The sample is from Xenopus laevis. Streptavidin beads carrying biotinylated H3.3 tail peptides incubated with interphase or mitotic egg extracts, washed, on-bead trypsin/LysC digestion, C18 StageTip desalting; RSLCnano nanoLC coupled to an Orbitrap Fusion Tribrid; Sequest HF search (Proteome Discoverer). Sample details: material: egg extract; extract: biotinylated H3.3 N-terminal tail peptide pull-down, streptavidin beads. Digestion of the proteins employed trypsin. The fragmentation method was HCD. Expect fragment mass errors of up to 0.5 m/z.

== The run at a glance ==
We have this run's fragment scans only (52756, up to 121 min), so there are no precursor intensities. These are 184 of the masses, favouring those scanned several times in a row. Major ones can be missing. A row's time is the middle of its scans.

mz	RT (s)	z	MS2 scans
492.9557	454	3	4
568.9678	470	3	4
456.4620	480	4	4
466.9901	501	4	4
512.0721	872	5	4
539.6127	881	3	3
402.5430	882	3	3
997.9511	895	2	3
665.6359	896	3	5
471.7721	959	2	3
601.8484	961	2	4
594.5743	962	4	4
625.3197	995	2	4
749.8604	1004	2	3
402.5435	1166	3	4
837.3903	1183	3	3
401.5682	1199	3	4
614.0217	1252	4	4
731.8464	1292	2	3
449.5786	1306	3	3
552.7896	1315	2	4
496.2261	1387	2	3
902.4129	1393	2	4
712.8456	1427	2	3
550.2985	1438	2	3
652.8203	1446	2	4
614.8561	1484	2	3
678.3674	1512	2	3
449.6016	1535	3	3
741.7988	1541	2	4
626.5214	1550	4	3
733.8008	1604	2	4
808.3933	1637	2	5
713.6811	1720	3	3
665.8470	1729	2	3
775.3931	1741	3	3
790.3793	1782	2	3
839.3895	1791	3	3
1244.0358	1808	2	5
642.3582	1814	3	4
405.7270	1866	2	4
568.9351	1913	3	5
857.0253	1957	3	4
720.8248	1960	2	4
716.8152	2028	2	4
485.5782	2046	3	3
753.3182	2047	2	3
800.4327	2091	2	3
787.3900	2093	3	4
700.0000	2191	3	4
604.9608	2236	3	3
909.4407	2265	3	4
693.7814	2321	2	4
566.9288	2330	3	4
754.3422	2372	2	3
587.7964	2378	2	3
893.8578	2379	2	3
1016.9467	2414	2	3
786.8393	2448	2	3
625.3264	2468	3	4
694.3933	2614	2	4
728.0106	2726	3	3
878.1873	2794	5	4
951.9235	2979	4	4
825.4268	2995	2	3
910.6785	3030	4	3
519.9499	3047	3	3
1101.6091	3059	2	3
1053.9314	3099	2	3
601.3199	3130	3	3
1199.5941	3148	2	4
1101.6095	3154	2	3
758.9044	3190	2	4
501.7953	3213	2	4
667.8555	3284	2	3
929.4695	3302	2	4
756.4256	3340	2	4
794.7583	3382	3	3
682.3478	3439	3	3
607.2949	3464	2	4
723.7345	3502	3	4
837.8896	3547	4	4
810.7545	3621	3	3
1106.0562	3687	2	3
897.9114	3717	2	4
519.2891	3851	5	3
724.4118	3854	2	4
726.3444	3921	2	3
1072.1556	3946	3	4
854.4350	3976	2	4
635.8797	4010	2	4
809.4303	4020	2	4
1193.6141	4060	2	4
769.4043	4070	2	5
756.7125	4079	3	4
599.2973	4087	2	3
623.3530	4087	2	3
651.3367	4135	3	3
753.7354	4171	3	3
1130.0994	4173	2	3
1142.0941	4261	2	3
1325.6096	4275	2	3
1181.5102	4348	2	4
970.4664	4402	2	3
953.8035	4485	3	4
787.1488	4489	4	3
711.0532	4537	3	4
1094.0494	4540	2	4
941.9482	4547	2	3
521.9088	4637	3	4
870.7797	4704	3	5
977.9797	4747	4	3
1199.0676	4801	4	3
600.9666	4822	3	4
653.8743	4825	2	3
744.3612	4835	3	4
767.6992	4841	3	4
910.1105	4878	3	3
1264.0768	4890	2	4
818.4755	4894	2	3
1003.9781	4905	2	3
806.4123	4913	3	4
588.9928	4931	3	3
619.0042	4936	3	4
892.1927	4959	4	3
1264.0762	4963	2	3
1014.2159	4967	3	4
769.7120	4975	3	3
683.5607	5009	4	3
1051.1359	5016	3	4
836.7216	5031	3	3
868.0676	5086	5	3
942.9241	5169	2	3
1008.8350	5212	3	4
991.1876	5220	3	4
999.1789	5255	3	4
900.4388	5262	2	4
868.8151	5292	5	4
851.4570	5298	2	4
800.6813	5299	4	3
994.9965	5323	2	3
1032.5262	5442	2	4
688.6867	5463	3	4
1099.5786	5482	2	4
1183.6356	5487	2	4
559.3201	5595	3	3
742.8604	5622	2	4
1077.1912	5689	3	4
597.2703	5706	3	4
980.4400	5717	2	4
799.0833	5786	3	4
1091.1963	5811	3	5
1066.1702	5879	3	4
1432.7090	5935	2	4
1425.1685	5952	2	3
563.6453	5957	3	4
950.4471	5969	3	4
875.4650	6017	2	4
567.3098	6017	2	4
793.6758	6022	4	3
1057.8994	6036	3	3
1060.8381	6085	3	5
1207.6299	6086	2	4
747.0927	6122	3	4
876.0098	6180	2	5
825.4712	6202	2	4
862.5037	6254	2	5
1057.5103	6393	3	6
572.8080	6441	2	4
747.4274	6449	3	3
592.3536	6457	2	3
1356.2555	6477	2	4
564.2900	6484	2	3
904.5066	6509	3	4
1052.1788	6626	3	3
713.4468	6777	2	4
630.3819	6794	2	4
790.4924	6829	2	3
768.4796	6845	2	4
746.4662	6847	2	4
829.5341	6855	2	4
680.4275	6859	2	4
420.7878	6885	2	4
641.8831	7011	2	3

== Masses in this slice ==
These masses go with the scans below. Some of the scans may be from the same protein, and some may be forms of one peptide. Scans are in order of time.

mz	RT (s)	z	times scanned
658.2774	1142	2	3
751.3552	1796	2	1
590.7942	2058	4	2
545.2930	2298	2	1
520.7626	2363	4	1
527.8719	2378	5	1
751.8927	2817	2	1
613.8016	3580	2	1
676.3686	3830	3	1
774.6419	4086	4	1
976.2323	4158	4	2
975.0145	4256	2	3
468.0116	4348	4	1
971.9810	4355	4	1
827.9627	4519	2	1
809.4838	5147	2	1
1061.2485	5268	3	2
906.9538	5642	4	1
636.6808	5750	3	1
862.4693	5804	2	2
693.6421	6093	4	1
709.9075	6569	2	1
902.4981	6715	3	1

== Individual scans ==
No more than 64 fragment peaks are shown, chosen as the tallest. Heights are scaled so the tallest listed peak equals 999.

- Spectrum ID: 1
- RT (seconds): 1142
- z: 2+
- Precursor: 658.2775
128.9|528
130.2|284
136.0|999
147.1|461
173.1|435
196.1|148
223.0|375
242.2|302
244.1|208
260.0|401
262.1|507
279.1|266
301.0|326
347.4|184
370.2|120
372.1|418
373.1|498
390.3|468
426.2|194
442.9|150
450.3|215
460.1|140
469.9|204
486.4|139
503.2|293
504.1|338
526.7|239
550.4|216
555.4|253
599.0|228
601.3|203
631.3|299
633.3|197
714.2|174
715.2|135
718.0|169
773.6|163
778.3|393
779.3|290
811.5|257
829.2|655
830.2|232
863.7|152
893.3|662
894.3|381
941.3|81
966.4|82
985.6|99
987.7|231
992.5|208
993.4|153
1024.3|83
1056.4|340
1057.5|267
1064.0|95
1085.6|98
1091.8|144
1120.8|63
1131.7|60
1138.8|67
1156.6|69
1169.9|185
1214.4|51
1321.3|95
First choice: DGSYDM[+15.9949]QIQDK (0.99)
Source protein: Methylcrotonoyl-CoA carboxylase subunit alpha, mitochondrial (mccc1.S, Q6GMB7)
Fragment ions:
- 136.0: imm(Y)
- 147.1: y1
- 173.1: b2
- 244.1: y2-H2O
- 260.0: b3
- 262.1: y2
- 372.1: y3-H2O
- 373.1: y3-NH3
- 390.3: y3
- 503.2: y4
- 631.3: y5
- 778.3: y6
- 893.3: y7
- 894.3: y7 iso1
- 1056.4: y8
- 1057.5: y8 iso1

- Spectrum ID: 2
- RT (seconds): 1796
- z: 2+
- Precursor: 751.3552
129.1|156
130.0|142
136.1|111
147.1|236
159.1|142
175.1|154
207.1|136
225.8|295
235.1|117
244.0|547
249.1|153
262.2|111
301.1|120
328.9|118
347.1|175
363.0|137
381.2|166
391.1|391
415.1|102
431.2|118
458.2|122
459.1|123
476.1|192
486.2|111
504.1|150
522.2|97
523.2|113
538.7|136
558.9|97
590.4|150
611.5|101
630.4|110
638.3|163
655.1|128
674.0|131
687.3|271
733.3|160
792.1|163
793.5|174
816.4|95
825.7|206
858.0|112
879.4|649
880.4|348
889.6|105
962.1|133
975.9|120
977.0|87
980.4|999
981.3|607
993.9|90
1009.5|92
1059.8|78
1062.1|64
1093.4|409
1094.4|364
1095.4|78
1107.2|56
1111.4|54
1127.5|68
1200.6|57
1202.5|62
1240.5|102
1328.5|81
First choice: SSSFLTSSDDQTVK (0.99)
Source protein: Apoptotic protease-activating factor 1 (apaf1.L, Q6GNU6)
Fragment ions:
- 129.1: y1-H2O
- 147.1: y1 or a2
- 175.1: b2
- 244.0: b3-H2O
- 262.2: b3
- 347.1: y3
- 381.2: a4
- 391.1: b4-H2O
- 458.2: y4-NH3
- 522.2: b5
- 590.4: y5
- 687.3: y6-H2O
- 879.4: y8
- 880.4: y8 iso1
- 980.4: y9
- 981.3: y9 iso1
- 1093.4: y10
- 1127.5: a11
- 1240.5: y11

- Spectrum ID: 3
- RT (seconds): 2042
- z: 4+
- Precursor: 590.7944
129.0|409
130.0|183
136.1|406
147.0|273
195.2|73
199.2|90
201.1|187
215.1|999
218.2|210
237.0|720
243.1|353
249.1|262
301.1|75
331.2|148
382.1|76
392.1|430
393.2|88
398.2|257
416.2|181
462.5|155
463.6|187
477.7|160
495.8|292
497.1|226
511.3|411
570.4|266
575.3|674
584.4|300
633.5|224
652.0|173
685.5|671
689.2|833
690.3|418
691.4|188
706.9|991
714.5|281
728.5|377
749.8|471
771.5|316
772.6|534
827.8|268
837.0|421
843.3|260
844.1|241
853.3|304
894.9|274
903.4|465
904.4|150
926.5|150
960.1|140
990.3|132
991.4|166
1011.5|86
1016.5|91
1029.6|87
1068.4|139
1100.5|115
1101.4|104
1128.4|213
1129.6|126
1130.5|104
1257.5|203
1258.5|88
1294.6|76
First choice: IETGVRQGDEVSVHYDPM[+15.9949]IAK (0.99)
Source protein: Methylcrotonoyl-CoA carboxylase subunit alpha, mitochondrial (mccc1.S, Q6GMB7)
Fragment ions:
- 129.0: y1-H2O
- 136.1: imm(Y)
- 147.0: y1
- 201.1: y2-NH3 or b4 2+
- 215.1: a2
- 218.2: y2
- 243.1: b2
- 331.2: y3
- 495.8: y8 2+
- 575.3: y5
- 690.3: y6
- 691.4: y6 iso1
- 706.9: y19 3+
- 749.8: y20 3+
- 853.3: y7
- 990.3: y8
- 1257.5: y11-H2O
- 1258.5: y11-H2O iso1

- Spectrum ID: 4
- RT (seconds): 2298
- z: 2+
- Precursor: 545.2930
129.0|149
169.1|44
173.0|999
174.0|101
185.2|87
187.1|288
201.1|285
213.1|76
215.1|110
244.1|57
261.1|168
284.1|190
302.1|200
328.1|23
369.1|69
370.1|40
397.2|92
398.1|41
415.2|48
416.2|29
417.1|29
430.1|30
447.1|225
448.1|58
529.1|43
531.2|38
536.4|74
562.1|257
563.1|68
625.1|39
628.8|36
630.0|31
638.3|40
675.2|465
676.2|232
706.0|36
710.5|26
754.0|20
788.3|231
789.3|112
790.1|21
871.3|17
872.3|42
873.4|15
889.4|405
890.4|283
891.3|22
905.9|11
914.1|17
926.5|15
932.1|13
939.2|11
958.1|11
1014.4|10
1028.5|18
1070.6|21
First choice: SLTLLDGENK (0.99)
Source protein: Methylcrotonoyl-CoA carboxylase subunit alpha, mitochondrial (mccc1.S, Q6GMB7)
Fragment ions:
- 129.0: y1-H2O
- 173.0: a2
- 201.1: b2
- 244.1: y2-NH3
- 261.1: y2
- 284.1: b3-H2O
- 302.1: b3
- 397.2: b4-H2O
- 415.2: b4
- 430.1: y4-NH3
- 447.1: y4
- 448.1: y4 iso1
- 536.4: precursor-H2O 2+
- 562.1: y5
- 563.1: y5 iso1
- 675.2: y6
- 676.2: y6 iso1
- 788.3: y7
- 789.3: y7 iso1
- 871.3: y8-H2O
- 872.3: y8-NH3
- 873.4: y8-NH3 iso1
- 889.4: y8
- 890.4: y8 iso1

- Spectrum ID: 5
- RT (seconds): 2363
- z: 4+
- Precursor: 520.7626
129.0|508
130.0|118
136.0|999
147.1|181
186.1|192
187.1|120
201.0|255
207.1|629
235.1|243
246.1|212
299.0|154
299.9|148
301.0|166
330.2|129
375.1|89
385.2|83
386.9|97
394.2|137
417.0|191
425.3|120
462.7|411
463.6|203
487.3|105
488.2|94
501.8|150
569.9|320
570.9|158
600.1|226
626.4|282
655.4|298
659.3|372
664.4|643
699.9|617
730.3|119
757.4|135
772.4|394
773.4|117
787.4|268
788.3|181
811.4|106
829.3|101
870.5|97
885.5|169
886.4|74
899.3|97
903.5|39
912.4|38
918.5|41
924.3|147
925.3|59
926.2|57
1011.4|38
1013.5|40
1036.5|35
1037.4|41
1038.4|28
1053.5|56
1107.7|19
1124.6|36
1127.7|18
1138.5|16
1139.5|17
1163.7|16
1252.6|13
First choice: IPMTQEEITLHGHAFEAR (0.95)
Source protein: Methylcrotonoyl-CoA carboxylase subunit alpha, mitochondrial (mccc1.S, Q6GMB7)
Fragment ions:
- 246.1: y2
- 375.1: y3
- 394.2: y7 2+
- 462.7: y8 2+
- 569.9: y10 2+
- 626.4: y11 2+
- 699.9: b6
- 730.3: y6
- 787.4: y7
- 829.3: b7
- 924.3: y8
- 1037.4: y9
- 1038.4: y9 iso1

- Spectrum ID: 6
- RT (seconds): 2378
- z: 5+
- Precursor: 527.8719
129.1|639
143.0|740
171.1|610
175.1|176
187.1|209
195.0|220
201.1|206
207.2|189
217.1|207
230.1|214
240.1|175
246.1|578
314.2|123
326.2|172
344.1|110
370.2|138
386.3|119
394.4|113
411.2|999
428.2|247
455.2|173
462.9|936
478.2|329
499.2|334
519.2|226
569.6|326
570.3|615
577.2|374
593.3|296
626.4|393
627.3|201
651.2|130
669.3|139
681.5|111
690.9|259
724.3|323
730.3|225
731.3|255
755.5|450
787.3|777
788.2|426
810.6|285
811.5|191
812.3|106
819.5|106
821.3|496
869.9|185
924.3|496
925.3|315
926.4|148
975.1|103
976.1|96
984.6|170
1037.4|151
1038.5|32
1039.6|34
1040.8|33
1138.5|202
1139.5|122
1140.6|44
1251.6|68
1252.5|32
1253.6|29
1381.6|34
Compared with scan 5, this peptide measures about 555.30 Da heavier. Shared peaks include that scan's y2, y6, y7, y7 2+, y8, y8 2+, y9 and y11 2+.
First choice: VAAGEKIPMTQEEITLHGHAFEAR (0.99)
Source protein: Methylcrotonoyl-CoA carboxylase subunit alpha, mitochondrial (mccc1.S, Q6GMB7)
Fragment ions:
- 143.0: a2
- 171.1: b2
- 175.1: y1
- 246.1: y2
- 394.4: y7 2+
- 428.2: b5
- 462.9: y8 2+
- 519.2: y9 2+
- 593.3: y5
- 626.4: y11 2+
- 669.3: b7
- 690.9: y12 2+
- 730.3: y6
- 755.5: y13 2+
- 787.3: y7
- 788.2: y7 iso1
- 819.5: y14 2+
- 821.3: b23 3+
- 869.9: y15 2+
- 924.3: y8
- 925.3: y8 iso1
- 975.1: y17-H2O 2+
- 1037.4: y9
- 1038.5: y9 iso1
- 1040.8: y18 2+
- 1138.5: y10
- 1139.5: y10 iso1
- 1251.6: y11
- 1252.5: y11 iso1

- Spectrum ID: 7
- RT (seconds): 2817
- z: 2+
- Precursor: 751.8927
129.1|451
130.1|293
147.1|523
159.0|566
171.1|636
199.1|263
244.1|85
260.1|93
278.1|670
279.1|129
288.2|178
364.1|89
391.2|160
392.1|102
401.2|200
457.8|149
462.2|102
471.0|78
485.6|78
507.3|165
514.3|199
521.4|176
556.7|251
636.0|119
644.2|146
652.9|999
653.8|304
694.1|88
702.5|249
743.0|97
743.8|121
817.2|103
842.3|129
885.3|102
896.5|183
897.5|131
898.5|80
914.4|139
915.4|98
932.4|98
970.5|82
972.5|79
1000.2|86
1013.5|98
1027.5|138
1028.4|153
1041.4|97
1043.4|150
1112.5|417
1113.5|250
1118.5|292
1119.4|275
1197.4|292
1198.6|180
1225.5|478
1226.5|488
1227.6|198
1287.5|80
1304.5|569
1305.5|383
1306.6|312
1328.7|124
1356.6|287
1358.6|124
First choice: VVWGEDRQAALMK (0.99)
Source protein: Methylcrotonoyl-CoA carboxylase subunit alpha, mitochondrial (mccc1.S, Q6GMB7)
Fragment ions:
- 129.1: y1-H2O
- 147.1: y1
- 159.0: imm(W)
- 171.1: a2
- 199.1: b2
- 260.1: y2-H2O
- 278.1: y2
- 391.2: y3
- 457.8: y8-H2O 2+
- 462.2: y4
- 485.6: b8 2+
- 521.4: b9 2+
- 556.7: b10 2+
- 652.9: y11 2+
- 702.5: y12 2+
- 743.0: precursor-H2O 2+
- 842.3: b7
- 932.4: y8
- 970.5: b8
- 1041.4: b9
- 1112.5: b10
- 1113.5: b10 iso1
- 1118.5: y10
- 1225.5: b11
- 1287.5: y11-NH3
- 1304.5: y11
- 1305.5: y11 iso1
- 1328.7: a12
- 1356.6: b12

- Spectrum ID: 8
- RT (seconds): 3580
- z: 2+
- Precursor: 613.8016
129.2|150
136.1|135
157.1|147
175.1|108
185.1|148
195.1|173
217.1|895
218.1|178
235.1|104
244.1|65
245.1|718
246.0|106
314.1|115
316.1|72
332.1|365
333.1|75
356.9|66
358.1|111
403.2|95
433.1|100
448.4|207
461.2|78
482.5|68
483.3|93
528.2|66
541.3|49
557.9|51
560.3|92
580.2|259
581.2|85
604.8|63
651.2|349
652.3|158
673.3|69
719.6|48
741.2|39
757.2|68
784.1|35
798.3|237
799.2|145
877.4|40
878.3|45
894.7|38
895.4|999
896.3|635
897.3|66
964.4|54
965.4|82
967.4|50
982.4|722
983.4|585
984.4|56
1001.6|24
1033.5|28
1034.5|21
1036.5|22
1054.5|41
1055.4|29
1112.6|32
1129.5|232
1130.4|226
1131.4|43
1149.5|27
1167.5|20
First choice: PFSPFAFSNGR (0.99)
Source protein: Methylcrotonoyl-CoA carboxylase subunit alpha, mitochondrial (mccc1.S, Q6GMB7)
Fragment ions:
- 157.1: y1-H2O
- 175.1: y1
- 217.1: a2
- 245.1: b2
- 314.1: b3-H2O
- 332.1: b3
- 433.1: y4
- 448.4: y8 2+
- 580.2: y5
- 581.2: y5 iso1
- 604.8: precursor-H2O 2+
- 651.2: y6
- 652.3: y6 iso1
- 798.3: y7
- 799.2: y7 iso1
- 877.4: y8-H2O
- 878.3: y8-NH3
- 895.4: y8
- 896.3: y8 iso1
- 964.4: y9-H2O
- 965.4: y9-NH3
- 967.4: a9
- 982.4: y9
- 1129.5: y10

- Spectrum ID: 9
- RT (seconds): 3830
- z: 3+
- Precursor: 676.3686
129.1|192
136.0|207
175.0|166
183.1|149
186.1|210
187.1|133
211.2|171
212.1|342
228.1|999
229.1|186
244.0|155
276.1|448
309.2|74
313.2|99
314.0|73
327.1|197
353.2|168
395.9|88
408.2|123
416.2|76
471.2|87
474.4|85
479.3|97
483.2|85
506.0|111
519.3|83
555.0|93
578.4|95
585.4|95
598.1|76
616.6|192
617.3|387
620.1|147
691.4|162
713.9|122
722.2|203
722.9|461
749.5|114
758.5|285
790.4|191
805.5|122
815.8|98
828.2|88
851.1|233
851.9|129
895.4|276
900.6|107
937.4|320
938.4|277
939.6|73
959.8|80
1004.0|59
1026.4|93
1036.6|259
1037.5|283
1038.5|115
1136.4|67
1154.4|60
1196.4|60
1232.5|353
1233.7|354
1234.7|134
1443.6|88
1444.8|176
First choice: LNVADAPNPVVFVATKDTR (0.99)
Source protein: Metastasis-associated protein MTA2 (XELAEV_18022251mg, A0A974D313)
Fragment ions:
- 175.0: y1
- 228.1: b2
- 276.1: y2
- 309.2: b3-H2O
- 327.1: b3
- 395.9: y7 2+
- 519.3: y4
- 617.3: y11 2+
- 620.1: y5
- 691.4: y6
- 722.9: y13 2+
- 790.4: y7
- 815.8: y15 2+
- 851.1: y16 2+
- 900.6: y17 2+
- 937.4: y8
- 1036.6: y9
- 1232.5: y11
- 1443.6: y13

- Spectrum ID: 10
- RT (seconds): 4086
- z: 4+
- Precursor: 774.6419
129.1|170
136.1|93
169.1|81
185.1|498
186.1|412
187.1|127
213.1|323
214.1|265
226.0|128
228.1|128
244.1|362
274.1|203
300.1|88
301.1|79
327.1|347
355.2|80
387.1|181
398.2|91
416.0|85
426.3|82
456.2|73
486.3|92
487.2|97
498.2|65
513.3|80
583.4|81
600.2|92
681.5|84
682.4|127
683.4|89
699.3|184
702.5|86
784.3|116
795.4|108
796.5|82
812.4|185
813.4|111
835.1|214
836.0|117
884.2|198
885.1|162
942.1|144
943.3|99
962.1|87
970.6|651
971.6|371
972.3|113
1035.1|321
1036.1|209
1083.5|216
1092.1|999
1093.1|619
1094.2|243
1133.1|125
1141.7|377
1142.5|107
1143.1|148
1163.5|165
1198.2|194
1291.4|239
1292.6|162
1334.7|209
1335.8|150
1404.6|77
First choice: VLNVSGELVNEGDVTYIKCSVNGVMCKPK (0.99)
Source protein: Methylcrotonoyl-CoA carboxylase subunit alpha, mitochondrial (mccc1.S, Q6GMB7)
Fragment ions:
- 129.1: y1-H2O
- 136.1: imm(Y)
- 185.1: a2
- 213.1: b2
- 226.0: y2-H2O
- 244.1: y2
- 327.1: b3
- 355.2: y3-NH3
- 426.3: b4
- 456.2: b9 2+
- 513.3: b5
- 583.4: y11 2+
- 682.4: b7-NH3
- 699.3: b7
- 795.4: b8-NH3
- 812.4: b8
- 813.4: b8 iso1
- 962.1: y27 3+

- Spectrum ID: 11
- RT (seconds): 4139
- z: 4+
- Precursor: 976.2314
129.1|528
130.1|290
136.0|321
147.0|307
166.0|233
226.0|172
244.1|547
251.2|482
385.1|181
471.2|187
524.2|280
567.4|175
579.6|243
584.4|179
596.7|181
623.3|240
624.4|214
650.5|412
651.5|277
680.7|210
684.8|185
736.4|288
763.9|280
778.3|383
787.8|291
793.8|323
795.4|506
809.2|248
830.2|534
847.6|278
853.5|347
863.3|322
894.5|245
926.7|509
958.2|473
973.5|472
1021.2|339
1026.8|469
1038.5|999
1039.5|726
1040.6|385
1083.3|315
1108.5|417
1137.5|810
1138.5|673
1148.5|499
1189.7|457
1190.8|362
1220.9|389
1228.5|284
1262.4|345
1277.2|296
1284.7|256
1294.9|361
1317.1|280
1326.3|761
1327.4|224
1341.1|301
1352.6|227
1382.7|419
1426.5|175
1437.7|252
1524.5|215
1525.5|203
First choice: IHYNKDGSYDM[+15.9949]QIQDKVLNVSGELVNEGDVTYIK via the M+1 peak (0.90)
Source protein: Methylcrotonoyl-CoA carboxylase subunit alpha, mitochondrial (mccc1.S, Q6GMB7)
Fragment ions:
- 129.1: y1-H2O
- 136.0: imm(Y)
- 147.0: y1
- 251.2: b2
- 524.2: y4
- 623.3: y5
- 684.8: b17 3+
- 795.4: y7
- 1026.8: b17 2+
- 1038.5: y9
- 1039.5: y9 iso1
- 1083.3: b18 2+
- 1137.5: y10
- 1138.5: y10 iso1
- 1189.7: b20 2+
- 1317.1: b23-H2O 2+
- 1326.3: b23 2+
- 1382.7: b24 2+

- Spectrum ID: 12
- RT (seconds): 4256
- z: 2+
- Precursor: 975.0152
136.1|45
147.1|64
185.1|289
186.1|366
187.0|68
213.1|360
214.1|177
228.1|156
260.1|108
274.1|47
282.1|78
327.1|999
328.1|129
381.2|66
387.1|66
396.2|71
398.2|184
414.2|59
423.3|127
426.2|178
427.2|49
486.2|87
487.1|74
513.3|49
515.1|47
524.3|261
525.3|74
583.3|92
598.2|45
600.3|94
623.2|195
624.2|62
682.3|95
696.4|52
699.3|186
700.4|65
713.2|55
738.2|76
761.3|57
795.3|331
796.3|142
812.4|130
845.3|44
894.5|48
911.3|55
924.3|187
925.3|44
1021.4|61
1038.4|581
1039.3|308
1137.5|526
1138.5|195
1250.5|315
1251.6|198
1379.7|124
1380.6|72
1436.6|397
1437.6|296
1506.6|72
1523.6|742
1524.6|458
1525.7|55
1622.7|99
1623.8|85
Compared with scan 10, the neutral mass is about 1146.52 Da lighter. Recurring here: scan 10's b2, b3, b4, b5, b7 and b8.
First choice: VLNVSGELVNEGDVTYIK (0.99)
Source protein: Methylcrotonoyl-CoA carboxylase subunit alpha, mitochondrial (mccc1.S, Q6GMB7)
Fragment ions:
- 136.1: imm(Y)
- 147.1: y1
- 185.1: a2
- 213.1: b2
- 260.1: y2
- 327.1: b3
- 398.2: a4
- 423.3: y3
- 426.2: b4
- 427.2: b4 iso1
- 513.3: b5
- 524.3: y4
- 525.3: y4 iso1
- 623.2: y5
- 624.2: y5 iso1
- 682.3: b7-NH3
- 699.3: b7
- 700.4: b7 iso1
- 738.2: y6
- 795.3: y7
- 796.3: y7 iso1
- 812.4: b8
- 894.5: b9-NH3
- 911.3: b9
- 924.3: y8
- 1021.4: y9-NH3
- 1038.4: y9
- 1039.3: y9 iso1
- 1137.5: y10
- 1138.5: y10 iso1
- 1250.5: y11
- 1251.6: y11 iso1
- 1379.7: y12
- 1380.6: y12 iso1
- 1436.6: y13
- 1437.6: y13 iso1
- 1506.6: y14-NH3
- 1523.6: y14
- 1524.6: y14 iso1
- 1622.7: y15
- 1623.8: y15 iso1

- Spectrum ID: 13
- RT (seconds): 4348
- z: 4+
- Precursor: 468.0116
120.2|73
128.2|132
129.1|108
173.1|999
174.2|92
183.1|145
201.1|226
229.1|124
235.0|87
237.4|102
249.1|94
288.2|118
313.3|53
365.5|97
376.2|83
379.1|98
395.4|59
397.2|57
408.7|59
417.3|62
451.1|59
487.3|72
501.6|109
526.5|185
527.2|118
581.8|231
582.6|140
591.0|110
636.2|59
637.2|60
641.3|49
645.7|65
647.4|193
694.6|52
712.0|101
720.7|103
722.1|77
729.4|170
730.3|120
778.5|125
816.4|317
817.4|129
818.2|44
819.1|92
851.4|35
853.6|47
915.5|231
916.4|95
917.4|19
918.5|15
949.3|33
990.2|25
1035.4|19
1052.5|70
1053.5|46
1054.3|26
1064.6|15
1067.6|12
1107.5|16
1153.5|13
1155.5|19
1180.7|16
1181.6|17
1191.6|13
First choice: SILDFLQHVSPSKEIR (0.99)
Source protein: Thimet oligopeptidase (thop1.S, A0A8J0U0W1)
Fragment ions:
- 173.1: a2
- 183.1: b2-H2O
- 201.1: b2
- 288.2: y2
- 408.7: y7 2+
- 417.3: y3
- 581.8: y10-H2O 2+
- 591.0: y10 2+
- 647.4: y11 2+
- 712.0: y12-H2O 2+
- 720.7: y12 2+
- 729.4: y6
- 778.5: y13 2+
- 816.4: y7
- 915.5: y8
- 916.4: y8 iso1
- 1052.5: y9
- 1180.7: y10

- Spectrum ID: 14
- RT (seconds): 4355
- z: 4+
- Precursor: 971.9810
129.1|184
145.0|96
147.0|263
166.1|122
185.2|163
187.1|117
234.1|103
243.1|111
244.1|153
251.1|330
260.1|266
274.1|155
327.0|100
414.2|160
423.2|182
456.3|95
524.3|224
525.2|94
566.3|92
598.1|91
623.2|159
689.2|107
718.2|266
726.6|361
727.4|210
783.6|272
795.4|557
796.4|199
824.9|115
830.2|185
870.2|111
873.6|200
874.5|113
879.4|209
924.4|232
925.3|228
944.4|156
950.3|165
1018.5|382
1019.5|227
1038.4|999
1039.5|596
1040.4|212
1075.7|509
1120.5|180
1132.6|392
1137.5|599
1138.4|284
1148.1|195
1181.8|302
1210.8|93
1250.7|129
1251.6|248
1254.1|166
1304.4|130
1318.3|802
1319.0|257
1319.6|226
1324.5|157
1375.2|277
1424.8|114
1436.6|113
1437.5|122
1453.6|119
Relative to scan 12, this peptide measures about 1935.88 Da heavier. Shared peaks include scan 12's y4, y5, y7, y8, y9, y10, y11 and y13.
First choice: IHYNKDGSYDMQIQDKVLNVSGELVNEGDVTYIK (0.99)
Source protein: Methylcrotonoyl-CoA carboxylase subunit alpha, mitochondrial (mccc1.S, Q6GMB7)
Fragment ions:
- 129.1: y1-H2O
- 147.0: y1
- 243.1: y2-NH3
- 251.1: b2
- 260.1: y2
- 414.2: b3
- 423.2: y3
- 524.3: y4
- 525.2: y4 iso1
- 623.2: y5
- 726.6: b12 2+
- 783.6: b13 2+
- 795.4: y7
- 796.4: y7 iso1
- 879.4: b23 3+
- 924.4: y8
- 1018.5: b17 2+
- 1038.4: y9
- 1039.5: y9 iso1
- 1120.5: y10-NH3
- 1137.5: y10
- 1138.4: y10 iso1
- 1181.8: b20 2+
- 1250.7: y11
- 1318.3: b23 2+
- 1324.5: b11
- 1436.6: y13
- 1437.5: y13 iso1

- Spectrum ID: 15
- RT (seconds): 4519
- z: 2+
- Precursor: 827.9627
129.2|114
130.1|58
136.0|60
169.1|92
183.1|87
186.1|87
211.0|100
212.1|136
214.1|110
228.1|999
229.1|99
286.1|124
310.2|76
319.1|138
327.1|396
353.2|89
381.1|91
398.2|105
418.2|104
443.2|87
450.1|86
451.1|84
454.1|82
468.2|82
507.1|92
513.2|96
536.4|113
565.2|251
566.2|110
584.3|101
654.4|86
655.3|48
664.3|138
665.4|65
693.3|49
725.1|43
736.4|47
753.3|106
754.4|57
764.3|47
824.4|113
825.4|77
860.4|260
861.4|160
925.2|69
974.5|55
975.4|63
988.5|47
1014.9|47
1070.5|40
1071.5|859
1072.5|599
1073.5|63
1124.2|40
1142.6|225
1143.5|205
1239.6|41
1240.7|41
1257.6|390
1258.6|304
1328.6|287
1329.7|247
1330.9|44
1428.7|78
Compared with scan 9, the neutral mass is about 372.17 Da lighter. The peaks in common include scan 9's b2 and b3. Moved by the same mass: that scan's y6 to 319.1 (y3 here), y7 to 418.2 (y4 here), y8 to 565.2 (y5 here), y9 to 664.3 (y6 here), y11 to 860.4 (y8 here).
First choice: LNVADAPNPVVFVATK (0.99)
Source protein: Metastasis-associated protein MTA2 (XELAEV_18022251mg, A0A974D313)
Fragment ions:
- 211.0: b2-NH3
- 228.1: b2
- 310.2: b3-NH3
- 319.1: y3
- 327.1: b3
- 381.1: b4-NH3
- 398.2: b4
- 418.2: y4
- 513.2: b5
- 536.4: y10 2+
- 565.2: y5
- 584.3: b6
- 664.3: y6
- 665.4: y6 iso1
- 860.4: y8
- 861.4: y8 iso1
- 1071.5: y10
- 1072.5: y10 iso1
- 1142.6: y11
- 1143.5: y11 iso1
- 1239.6: y12-H2O
- 1257.6: y12
- 1258.6: y12 iso1
- 1328.6: y13
- 1329.7: y13 iso1

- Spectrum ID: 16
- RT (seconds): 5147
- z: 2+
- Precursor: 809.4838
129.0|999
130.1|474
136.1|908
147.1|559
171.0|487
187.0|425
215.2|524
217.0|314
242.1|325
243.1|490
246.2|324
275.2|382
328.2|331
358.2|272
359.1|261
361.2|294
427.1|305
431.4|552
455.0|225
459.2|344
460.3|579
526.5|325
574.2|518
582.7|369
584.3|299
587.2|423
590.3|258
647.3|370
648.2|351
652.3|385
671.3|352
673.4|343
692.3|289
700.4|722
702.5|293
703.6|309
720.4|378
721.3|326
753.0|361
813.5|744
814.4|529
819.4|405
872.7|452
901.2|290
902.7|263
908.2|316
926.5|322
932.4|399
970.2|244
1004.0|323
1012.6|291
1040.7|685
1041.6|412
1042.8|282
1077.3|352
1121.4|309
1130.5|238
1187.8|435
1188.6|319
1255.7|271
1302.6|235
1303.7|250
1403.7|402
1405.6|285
First choice: LTTDFNIILQALKK (0.99)
Source protein: Lupus La protein homolog B (ssb-b, P28049)
Fragment ions:
- 129.0: y1-H2O
- 147.1: y1
- 187.0: a2
- 215.2: b2
- 275.2: y2
- 431.4: b4
- 459.2: y4
- 587.2: y5
- 692.3: b6
- 700.4: y6
- 702.5: y12 2+
- 753.0: y13 2+
- 813.5: y7
- 926.5: y8
- 1040.7: y9
- 1041.6: y9 iso1
- 1187.8: y10
- 1188.6: y10 iso1
- 1302.6: y11
- 1403.7: y12

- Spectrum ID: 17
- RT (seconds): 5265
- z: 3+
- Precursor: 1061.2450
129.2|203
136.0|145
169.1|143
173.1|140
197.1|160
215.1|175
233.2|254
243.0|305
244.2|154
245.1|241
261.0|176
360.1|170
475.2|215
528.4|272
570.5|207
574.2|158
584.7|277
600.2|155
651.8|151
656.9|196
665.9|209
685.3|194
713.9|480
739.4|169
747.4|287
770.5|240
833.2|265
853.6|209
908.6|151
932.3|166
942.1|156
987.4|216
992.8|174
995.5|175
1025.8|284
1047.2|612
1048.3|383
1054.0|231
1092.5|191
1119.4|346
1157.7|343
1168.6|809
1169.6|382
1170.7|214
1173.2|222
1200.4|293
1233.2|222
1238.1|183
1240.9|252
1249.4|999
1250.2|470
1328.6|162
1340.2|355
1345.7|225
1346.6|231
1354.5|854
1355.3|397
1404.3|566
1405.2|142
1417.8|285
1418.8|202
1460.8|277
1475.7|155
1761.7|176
First choice: VPLPPRPANLLPPLNPTHPASTSEPIVLED (0.90)
Source protein: Metastasis-associated protein MTA2 (XELAEV_18022251mg, A0A974D313)
Fragment ions:
- 169.1: a2
- 197.1: b2
- 245.1: y2-H2O
- 475.2: y4
- 528.4: b10 2+
- 685.3: y6
- 739.4: b7-H2O or y14-H2O 2+
- 833.2: b24 3+
- 1047.2: b20 2+
- 1168.6: b11 or y22-H2O 2+
- 1249.4: b24 2+
- 1340.2: y25 2+
- 1354.5: b26 2+
- 1460.8: b28 2+

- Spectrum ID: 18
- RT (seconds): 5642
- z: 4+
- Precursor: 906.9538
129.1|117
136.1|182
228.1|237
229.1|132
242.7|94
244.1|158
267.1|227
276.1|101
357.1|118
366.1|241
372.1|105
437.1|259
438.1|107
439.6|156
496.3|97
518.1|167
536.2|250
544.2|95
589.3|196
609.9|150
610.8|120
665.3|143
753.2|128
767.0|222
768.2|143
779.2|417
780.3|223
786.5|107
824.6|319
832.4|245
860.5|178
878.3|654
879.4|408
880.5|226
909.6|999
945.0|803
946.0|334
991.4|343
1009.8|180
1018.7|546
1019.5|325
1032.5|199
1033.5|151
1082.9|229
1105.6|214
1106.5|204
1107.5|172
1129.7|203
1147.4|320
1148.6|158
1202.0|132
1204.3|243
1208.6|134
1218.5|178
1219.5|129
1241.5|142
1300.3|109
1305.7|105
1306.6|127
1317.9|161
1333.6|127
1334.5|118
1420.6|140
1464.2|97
First choice: [+42.0106]-SHVAVENVLNLDQQFAGLDLNSADAESGVAGTKGR (0.99)
Source protein: Putative ATP-dependent RNA helicase an3 (an3, P24346)
Fragment ions:
- 267.1: b2
- 366.1: b3
- 437.1: b4
- 438.1: b4 iso1
- 439.6: b8 2+
- 496.3: b9 2+
- 518.1: y5 or b5-H2O
- 536.2: b5
- 589.3: y6
- 609.9: b11 2+ or y13 2+
- 665.3: b6
- 767.0: y16 2+
- 779.2: b7
- 780.3: b7 iso1
- 824.6: y17 2+
- 832.4: y9
- 878.3: b8
- 879.4: b8 iso1
- 909.6: y19 2+
- 945.0: y20 2+
- 991.4: b9
- 1018.7: y21 2+
- 1032.5: y11
- 1033.5: y11 iso1
- 1082.9: y22 2+
- 1105.6: b10
- 1147.4: y12
- 1148.6: y12 iso1
- 1204.3: b22 2+ or y24 2+
- 1218.5: y13 or b11
- 1305.7: y14 or a12
- 1317.9: y26 2+
- 1333.6: b12
- 1334.5: b12 iso1

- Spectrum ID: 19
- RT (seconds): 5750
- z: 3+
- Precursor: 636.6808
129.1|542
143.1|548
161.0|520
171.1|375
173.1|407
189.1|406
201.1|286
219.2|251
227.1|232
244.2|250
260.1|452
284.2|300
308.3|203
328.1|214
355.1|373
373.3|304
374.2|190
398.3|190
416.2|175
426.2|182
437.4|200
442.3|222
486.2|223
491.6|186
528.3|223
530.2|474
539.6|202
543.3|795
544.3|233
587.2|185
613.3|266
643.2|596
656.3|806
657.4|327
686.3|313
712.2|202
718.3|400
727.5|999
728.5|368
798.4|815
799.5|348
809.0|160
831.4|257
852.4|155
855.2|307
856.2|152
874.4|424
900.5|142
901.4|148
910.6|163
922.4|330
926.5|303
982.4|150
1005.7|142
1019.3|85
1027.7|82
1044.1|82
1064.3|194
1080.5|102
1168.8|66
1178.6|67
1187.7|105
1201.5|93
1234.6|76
First choice: STPREFLC[+47.9847]QAALGLILK (0.90)
Source protein: Methylcrotonoyl-CoA carboxylase subunit alpha, mitochondrial (mccc1.S, Q6GMB7)
Fragment ions:
- 129.1: y1-H2O
- 161.0: a2
- 189.1: b2
- 260.1: y2
- 355.1: y3-H2O
- 373.3: y3
- 416.2: b7 2+
- 486.2: y4
- 491.6: b8 2+
- 539.6: y10 2+
- 543.3: y5
- 544.3: y5 iso1
- 656.3: y6
- 657.4: y6 iso1
- 712.2: b13 2+
- 718.3: b6
- 727.5: y7
- 728.5: y7 iso1
- 798.4: y8
- 799.5: y8 iso1
- 831.4: b7
- 926.5: y9
- 982.4: b8
- 1234.6: b11-H2O

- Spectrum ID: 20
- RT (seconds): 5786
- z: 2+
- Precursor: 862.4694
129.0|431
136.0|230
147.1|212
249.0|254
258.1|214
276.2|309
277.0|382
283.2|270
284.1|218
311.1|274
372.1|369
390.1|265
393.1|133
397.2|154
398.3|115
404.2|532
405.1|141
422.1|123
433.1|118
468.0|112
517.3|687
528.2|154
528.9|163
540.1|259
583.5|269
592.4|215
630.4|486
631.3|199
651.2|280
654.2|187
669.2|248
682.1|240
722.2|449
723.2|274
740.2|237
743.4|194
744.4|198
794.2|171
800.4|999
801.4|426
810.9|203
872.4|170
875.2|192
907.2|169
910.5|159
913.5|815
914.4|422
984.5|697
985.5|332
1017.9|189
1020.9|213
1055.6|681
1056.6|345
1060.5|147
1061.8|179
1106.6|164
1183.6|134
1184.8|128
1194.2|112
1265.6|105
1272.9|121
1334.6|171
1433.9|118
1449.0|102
First choice: EFLC[+47.9847]QAALGLILKEK (0.90)
Source protein: Methylcrotonoyl-CoA carboxylase subunit alpha, mitochondrial (mccc1.S, Q6GMB7)
Fragment ions:
- 129.0: y1-H2O
- 147.1: y1
- 249.0: a2
- 258.1: y2-H2O
- 276.2: y2
- 277.0: b2
- 372.1: b3-H2O
- 390.1: b3
- 404.2: y3
- 405.1: y3 iso1
- 517.3: y4
- 528.2: y10 2+
- 583.5: y11-H2O 2+
- 592.4: y11 2+
- 630.4: y5
- 631.3: y5 iso1
- 651.2: b5-H2O
- 669.2: b5
- 722.2: b6-H2O
- 740.2: b6
- 743.4: y6
- 794.2: b7-NH3
- 800.4: y7
- 801.4: y7 iso1
- 907.2: b8-NH3
- 913.5: y8
- 914.4: y8 iso1
- 984.5: y9
- 985.5: y9 iso1
- 1055.6: y10
- 1056.6: y10 iso1
- 1183.6: y11
- 1334.6: y12

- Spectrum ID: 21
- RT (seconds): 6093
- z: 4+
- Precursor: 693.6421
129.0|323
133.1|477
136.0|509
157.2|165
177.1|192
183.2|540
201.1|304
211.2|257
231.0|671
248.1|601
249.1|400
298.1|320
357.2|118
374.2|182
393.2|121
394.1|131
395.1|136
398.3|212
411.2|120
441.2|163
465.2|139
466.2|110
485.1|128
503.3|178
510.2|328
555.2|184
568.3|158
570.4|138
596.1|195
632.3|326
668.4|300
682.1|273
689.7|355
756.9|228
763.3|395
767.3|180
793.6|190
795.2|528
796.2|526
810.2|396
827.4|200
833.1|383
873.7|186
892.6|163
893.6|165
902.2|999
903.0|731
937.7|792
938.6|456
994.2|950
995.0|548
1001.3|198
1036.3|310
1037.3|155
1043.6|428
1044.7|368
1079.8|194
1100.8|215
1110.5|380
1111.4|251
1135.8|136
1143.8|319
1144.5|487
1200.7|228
First choice: QFPLSLVLAPTRELAVQIYEEARK (0.99)
Source protein: Putative ATP-dependent RNA helicase an3 (an3, P24346)
Fragment ions:
- 129.0: y1-H2O
- 136.0: imm(Y)
- 248.1: a2
- 357.2: y3-NH3
- 374.2: y3
- 398.3: y6 2+
- 503.3: y4
- 555.2: b5-H2O
- 568.3: y9 2+
- 632.3: y5
- 668.4: b6-H2O
- 767.3: b7-H2O
- 795.2: y6
- 833.1: y22 3+
- 902.2: y15 2+
- 937.7: y16 2+
- 994.2: y17 2+
- 1036.3: y8
- 1037.3: y8 iso1
- 1043.6: y18 2+
- 1143.8: y20 2+
- 1200.7: y21 2+

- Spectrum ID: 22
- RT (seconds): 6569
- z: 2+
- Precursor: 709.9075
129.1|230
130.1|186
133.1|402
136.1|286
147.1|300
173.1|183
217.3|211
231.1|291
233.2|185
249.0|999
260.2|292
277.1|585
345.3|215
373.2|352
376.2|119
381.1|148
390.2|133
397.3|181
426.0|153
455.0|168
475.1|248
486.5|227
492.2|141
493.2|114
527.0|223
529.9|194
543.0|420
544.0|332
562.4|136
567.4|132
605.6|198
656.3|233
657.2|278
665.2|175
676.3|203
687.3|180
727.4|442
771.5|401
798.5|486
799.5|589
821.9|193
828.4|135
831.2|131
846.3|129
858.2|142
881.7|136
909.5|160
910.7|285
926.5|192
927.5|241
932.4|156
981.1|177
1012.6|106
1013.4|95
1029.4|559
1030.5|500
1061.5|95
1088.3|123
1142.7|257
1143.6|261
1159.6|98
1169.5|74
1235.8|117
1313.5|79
Relative to scan 20, the neutral mass is about 305.12 Da lighter. Shared peaks include scan 20's b2, b3 and y1. Shifted by that mass: that scan's y12 to 1029.4 (y10 here).
First choice: EFLCQAALGLILK (0.99)
Source protein: Methylcrotonoyl-CoA carboxylase subunit alpha, mitochondrial (mccc1.S, Q6GMB7)
Fragment ions:
- 129.1: y1-H2O
- 147.1: y1
- 249.0: a2
- 260.2: y2
- 277.1: b2
- 373.2: y3
- 390.2: b3
- 475.1: b4-H2O
- 486.5: y4
- 543.0: y5
- 656.3: y6
- 727.4: y7
- 798.5: y8
- 858.2: b8-H2O
- 909.5: y9-NH3
- 926.5: y9
- 1012.6: y10-NH3
- 1029.4: y10
- 1142.7: y11
- 1159.6: b11

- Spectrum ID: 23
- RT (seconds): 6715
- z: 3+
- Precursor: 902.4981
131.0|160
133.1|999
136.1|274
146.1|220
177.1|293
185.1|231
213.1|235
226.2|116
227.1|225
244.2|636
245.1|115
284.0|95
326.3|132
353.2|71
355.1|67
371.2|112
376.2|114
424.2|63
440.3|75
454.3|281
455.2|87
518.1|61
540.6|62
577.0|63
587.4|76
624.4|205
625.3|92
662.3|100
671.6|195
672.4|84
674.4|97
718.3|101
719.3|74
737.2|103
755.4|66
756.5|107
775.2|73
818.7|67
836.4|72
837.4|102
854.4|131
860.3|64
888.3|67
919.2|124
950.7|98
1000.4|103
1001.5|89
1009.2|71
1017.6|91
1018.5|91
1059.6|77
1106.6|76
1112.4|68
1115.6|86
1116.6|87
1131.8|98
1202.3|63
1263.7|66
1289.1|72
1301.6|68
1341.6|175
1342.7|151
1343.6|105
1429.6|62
First choice: LVIVDNTVYLFSPEGSAYLGIPIPK (0.99)
Source protein: Methylcrotonoyl-CoA carboxylase subunit alpha, mitochondrial (mccc1.S, Q6GMB7)
Fragment ions:
- 136.1: imm(Y)
- 185.1: a2
- 213.1: b2
- 226.2: y2-H2O
- 227.1: y2-NH3
- 244.2: y2
- 326.3: b3
- 454.3: y4
- 455.2: y4 iso1
- 624.4: y6
- 625.3: y6 iso1
- 662.3: y13-H2O 2+
- 671.6: y13 2+
- 755.4: b7
- 837.4: b8-NH3
- 854.4: b8
- 1017.6: b9 or y19-H2O 2+
- 1115.6: y11
- 1341.6: y13
- 1342.7: y13 iso1

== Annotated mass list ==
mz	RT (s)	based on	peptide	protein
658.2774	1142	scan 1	DGSYDM[+15.9949]QIQDK	mccc1.S
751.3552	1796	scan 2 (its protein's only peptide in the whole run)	SSSFLTSSDDQTVK	apaf1.L (rests on one peptide)
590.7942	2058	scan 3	IETGVRQGDEVSVHYDPM[+15.9949]IAK	mccc1.S
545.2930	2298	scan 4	SLTLLDGENK	mccc1.S
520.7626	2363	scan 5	IPMTQEEITLHGHAFEAR	mccc1.S
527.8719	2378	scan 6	VAAGEKIPMTQEEITLHGHAFEAR	mccc1.S
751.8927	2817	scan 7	VVWGEDRQAALMK	mccc1.S
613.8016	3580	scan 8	PFSPFAFSNGR	mccc1.S
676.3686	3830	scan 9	LNVADAPNPVVFVATKDTR	Metastasis-associated protein MTA2 (A0A974D313)
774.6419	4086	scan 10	VLNVSGELVNEGDVTYIKCSVNGVMCKPK	mccc1.S
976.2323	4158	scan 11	IHYNKDGSYDM[+15.9949]QIQDKVLNVSGELVNEGDVTYIK via the M+1 peak	mccc1.S
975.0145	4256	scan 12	VLNVSGELVNEGDVTYIK	mccc1.S
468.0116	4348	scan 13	SILDFLQHVSPSKEIR	thop1.S
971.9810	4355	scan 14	IHYNKDGSYDMQIQDKVLNVSGELVNEGDVTYIK	mccc1.S
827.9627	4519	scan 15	LNVADAPNPVVFVATK	Metastasis-associated protein MTA2 (A0A974D313)
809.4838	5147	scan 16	LTTDFNIILQALKK	ssb-b
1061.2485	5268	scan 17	VPLPPRPANLLPPLNPTHPASTSEPIVLED	Metastasis-associated protein MTA2 (A0A974D313)
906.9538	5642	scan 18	[+42.0106]-SHVAVENVLNLDQQFAGLDLNSADAESGVAGTKGR	an3
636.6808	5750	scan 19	STPREFLC[+47.9847]QAALGLILK	mccc1.S
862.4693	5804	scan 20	EFLC[+47.9847]QAALGLILKEK	mccc1.S
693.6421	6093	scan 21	QFPLSLVLAPTRELAVQIYEEARK	an3
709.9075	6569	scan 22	EFLCQAALGLILK	mccc1.S
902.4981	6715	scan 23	LVIVDNTVYLFSPEGSAYLGIPIPK	mccc1.S

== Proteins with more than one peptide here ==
- Scans 1, 3, 4, 5, 6, 7, 8, 10, 11, 12, 14, 19, 20, 22 and 23: 14 peptides of Methylcrotonoyl-CoA carboxylase subunit alpha, mitochondrial (mccc1.S, Q6GMB7). These scans cover residues 356-379, 410-430, 432-444, 496-514, 527-537, 546-555 and 560-629 of its 716 residues.
- Scans 9, 15 and 17: 3 peptides of Metastasis-associated protein MTA2 (XELAEV_18022251mg, A0A974D313). These scans cover residues 651-669 and 695-724 of its 724 residues.
- Scans 18 and 21: 2 peptides of Putative ATP-dependent RNA helicase an3 (an3, P24346). These scans cover residues 2-36 and 306-329 of its 697 residues.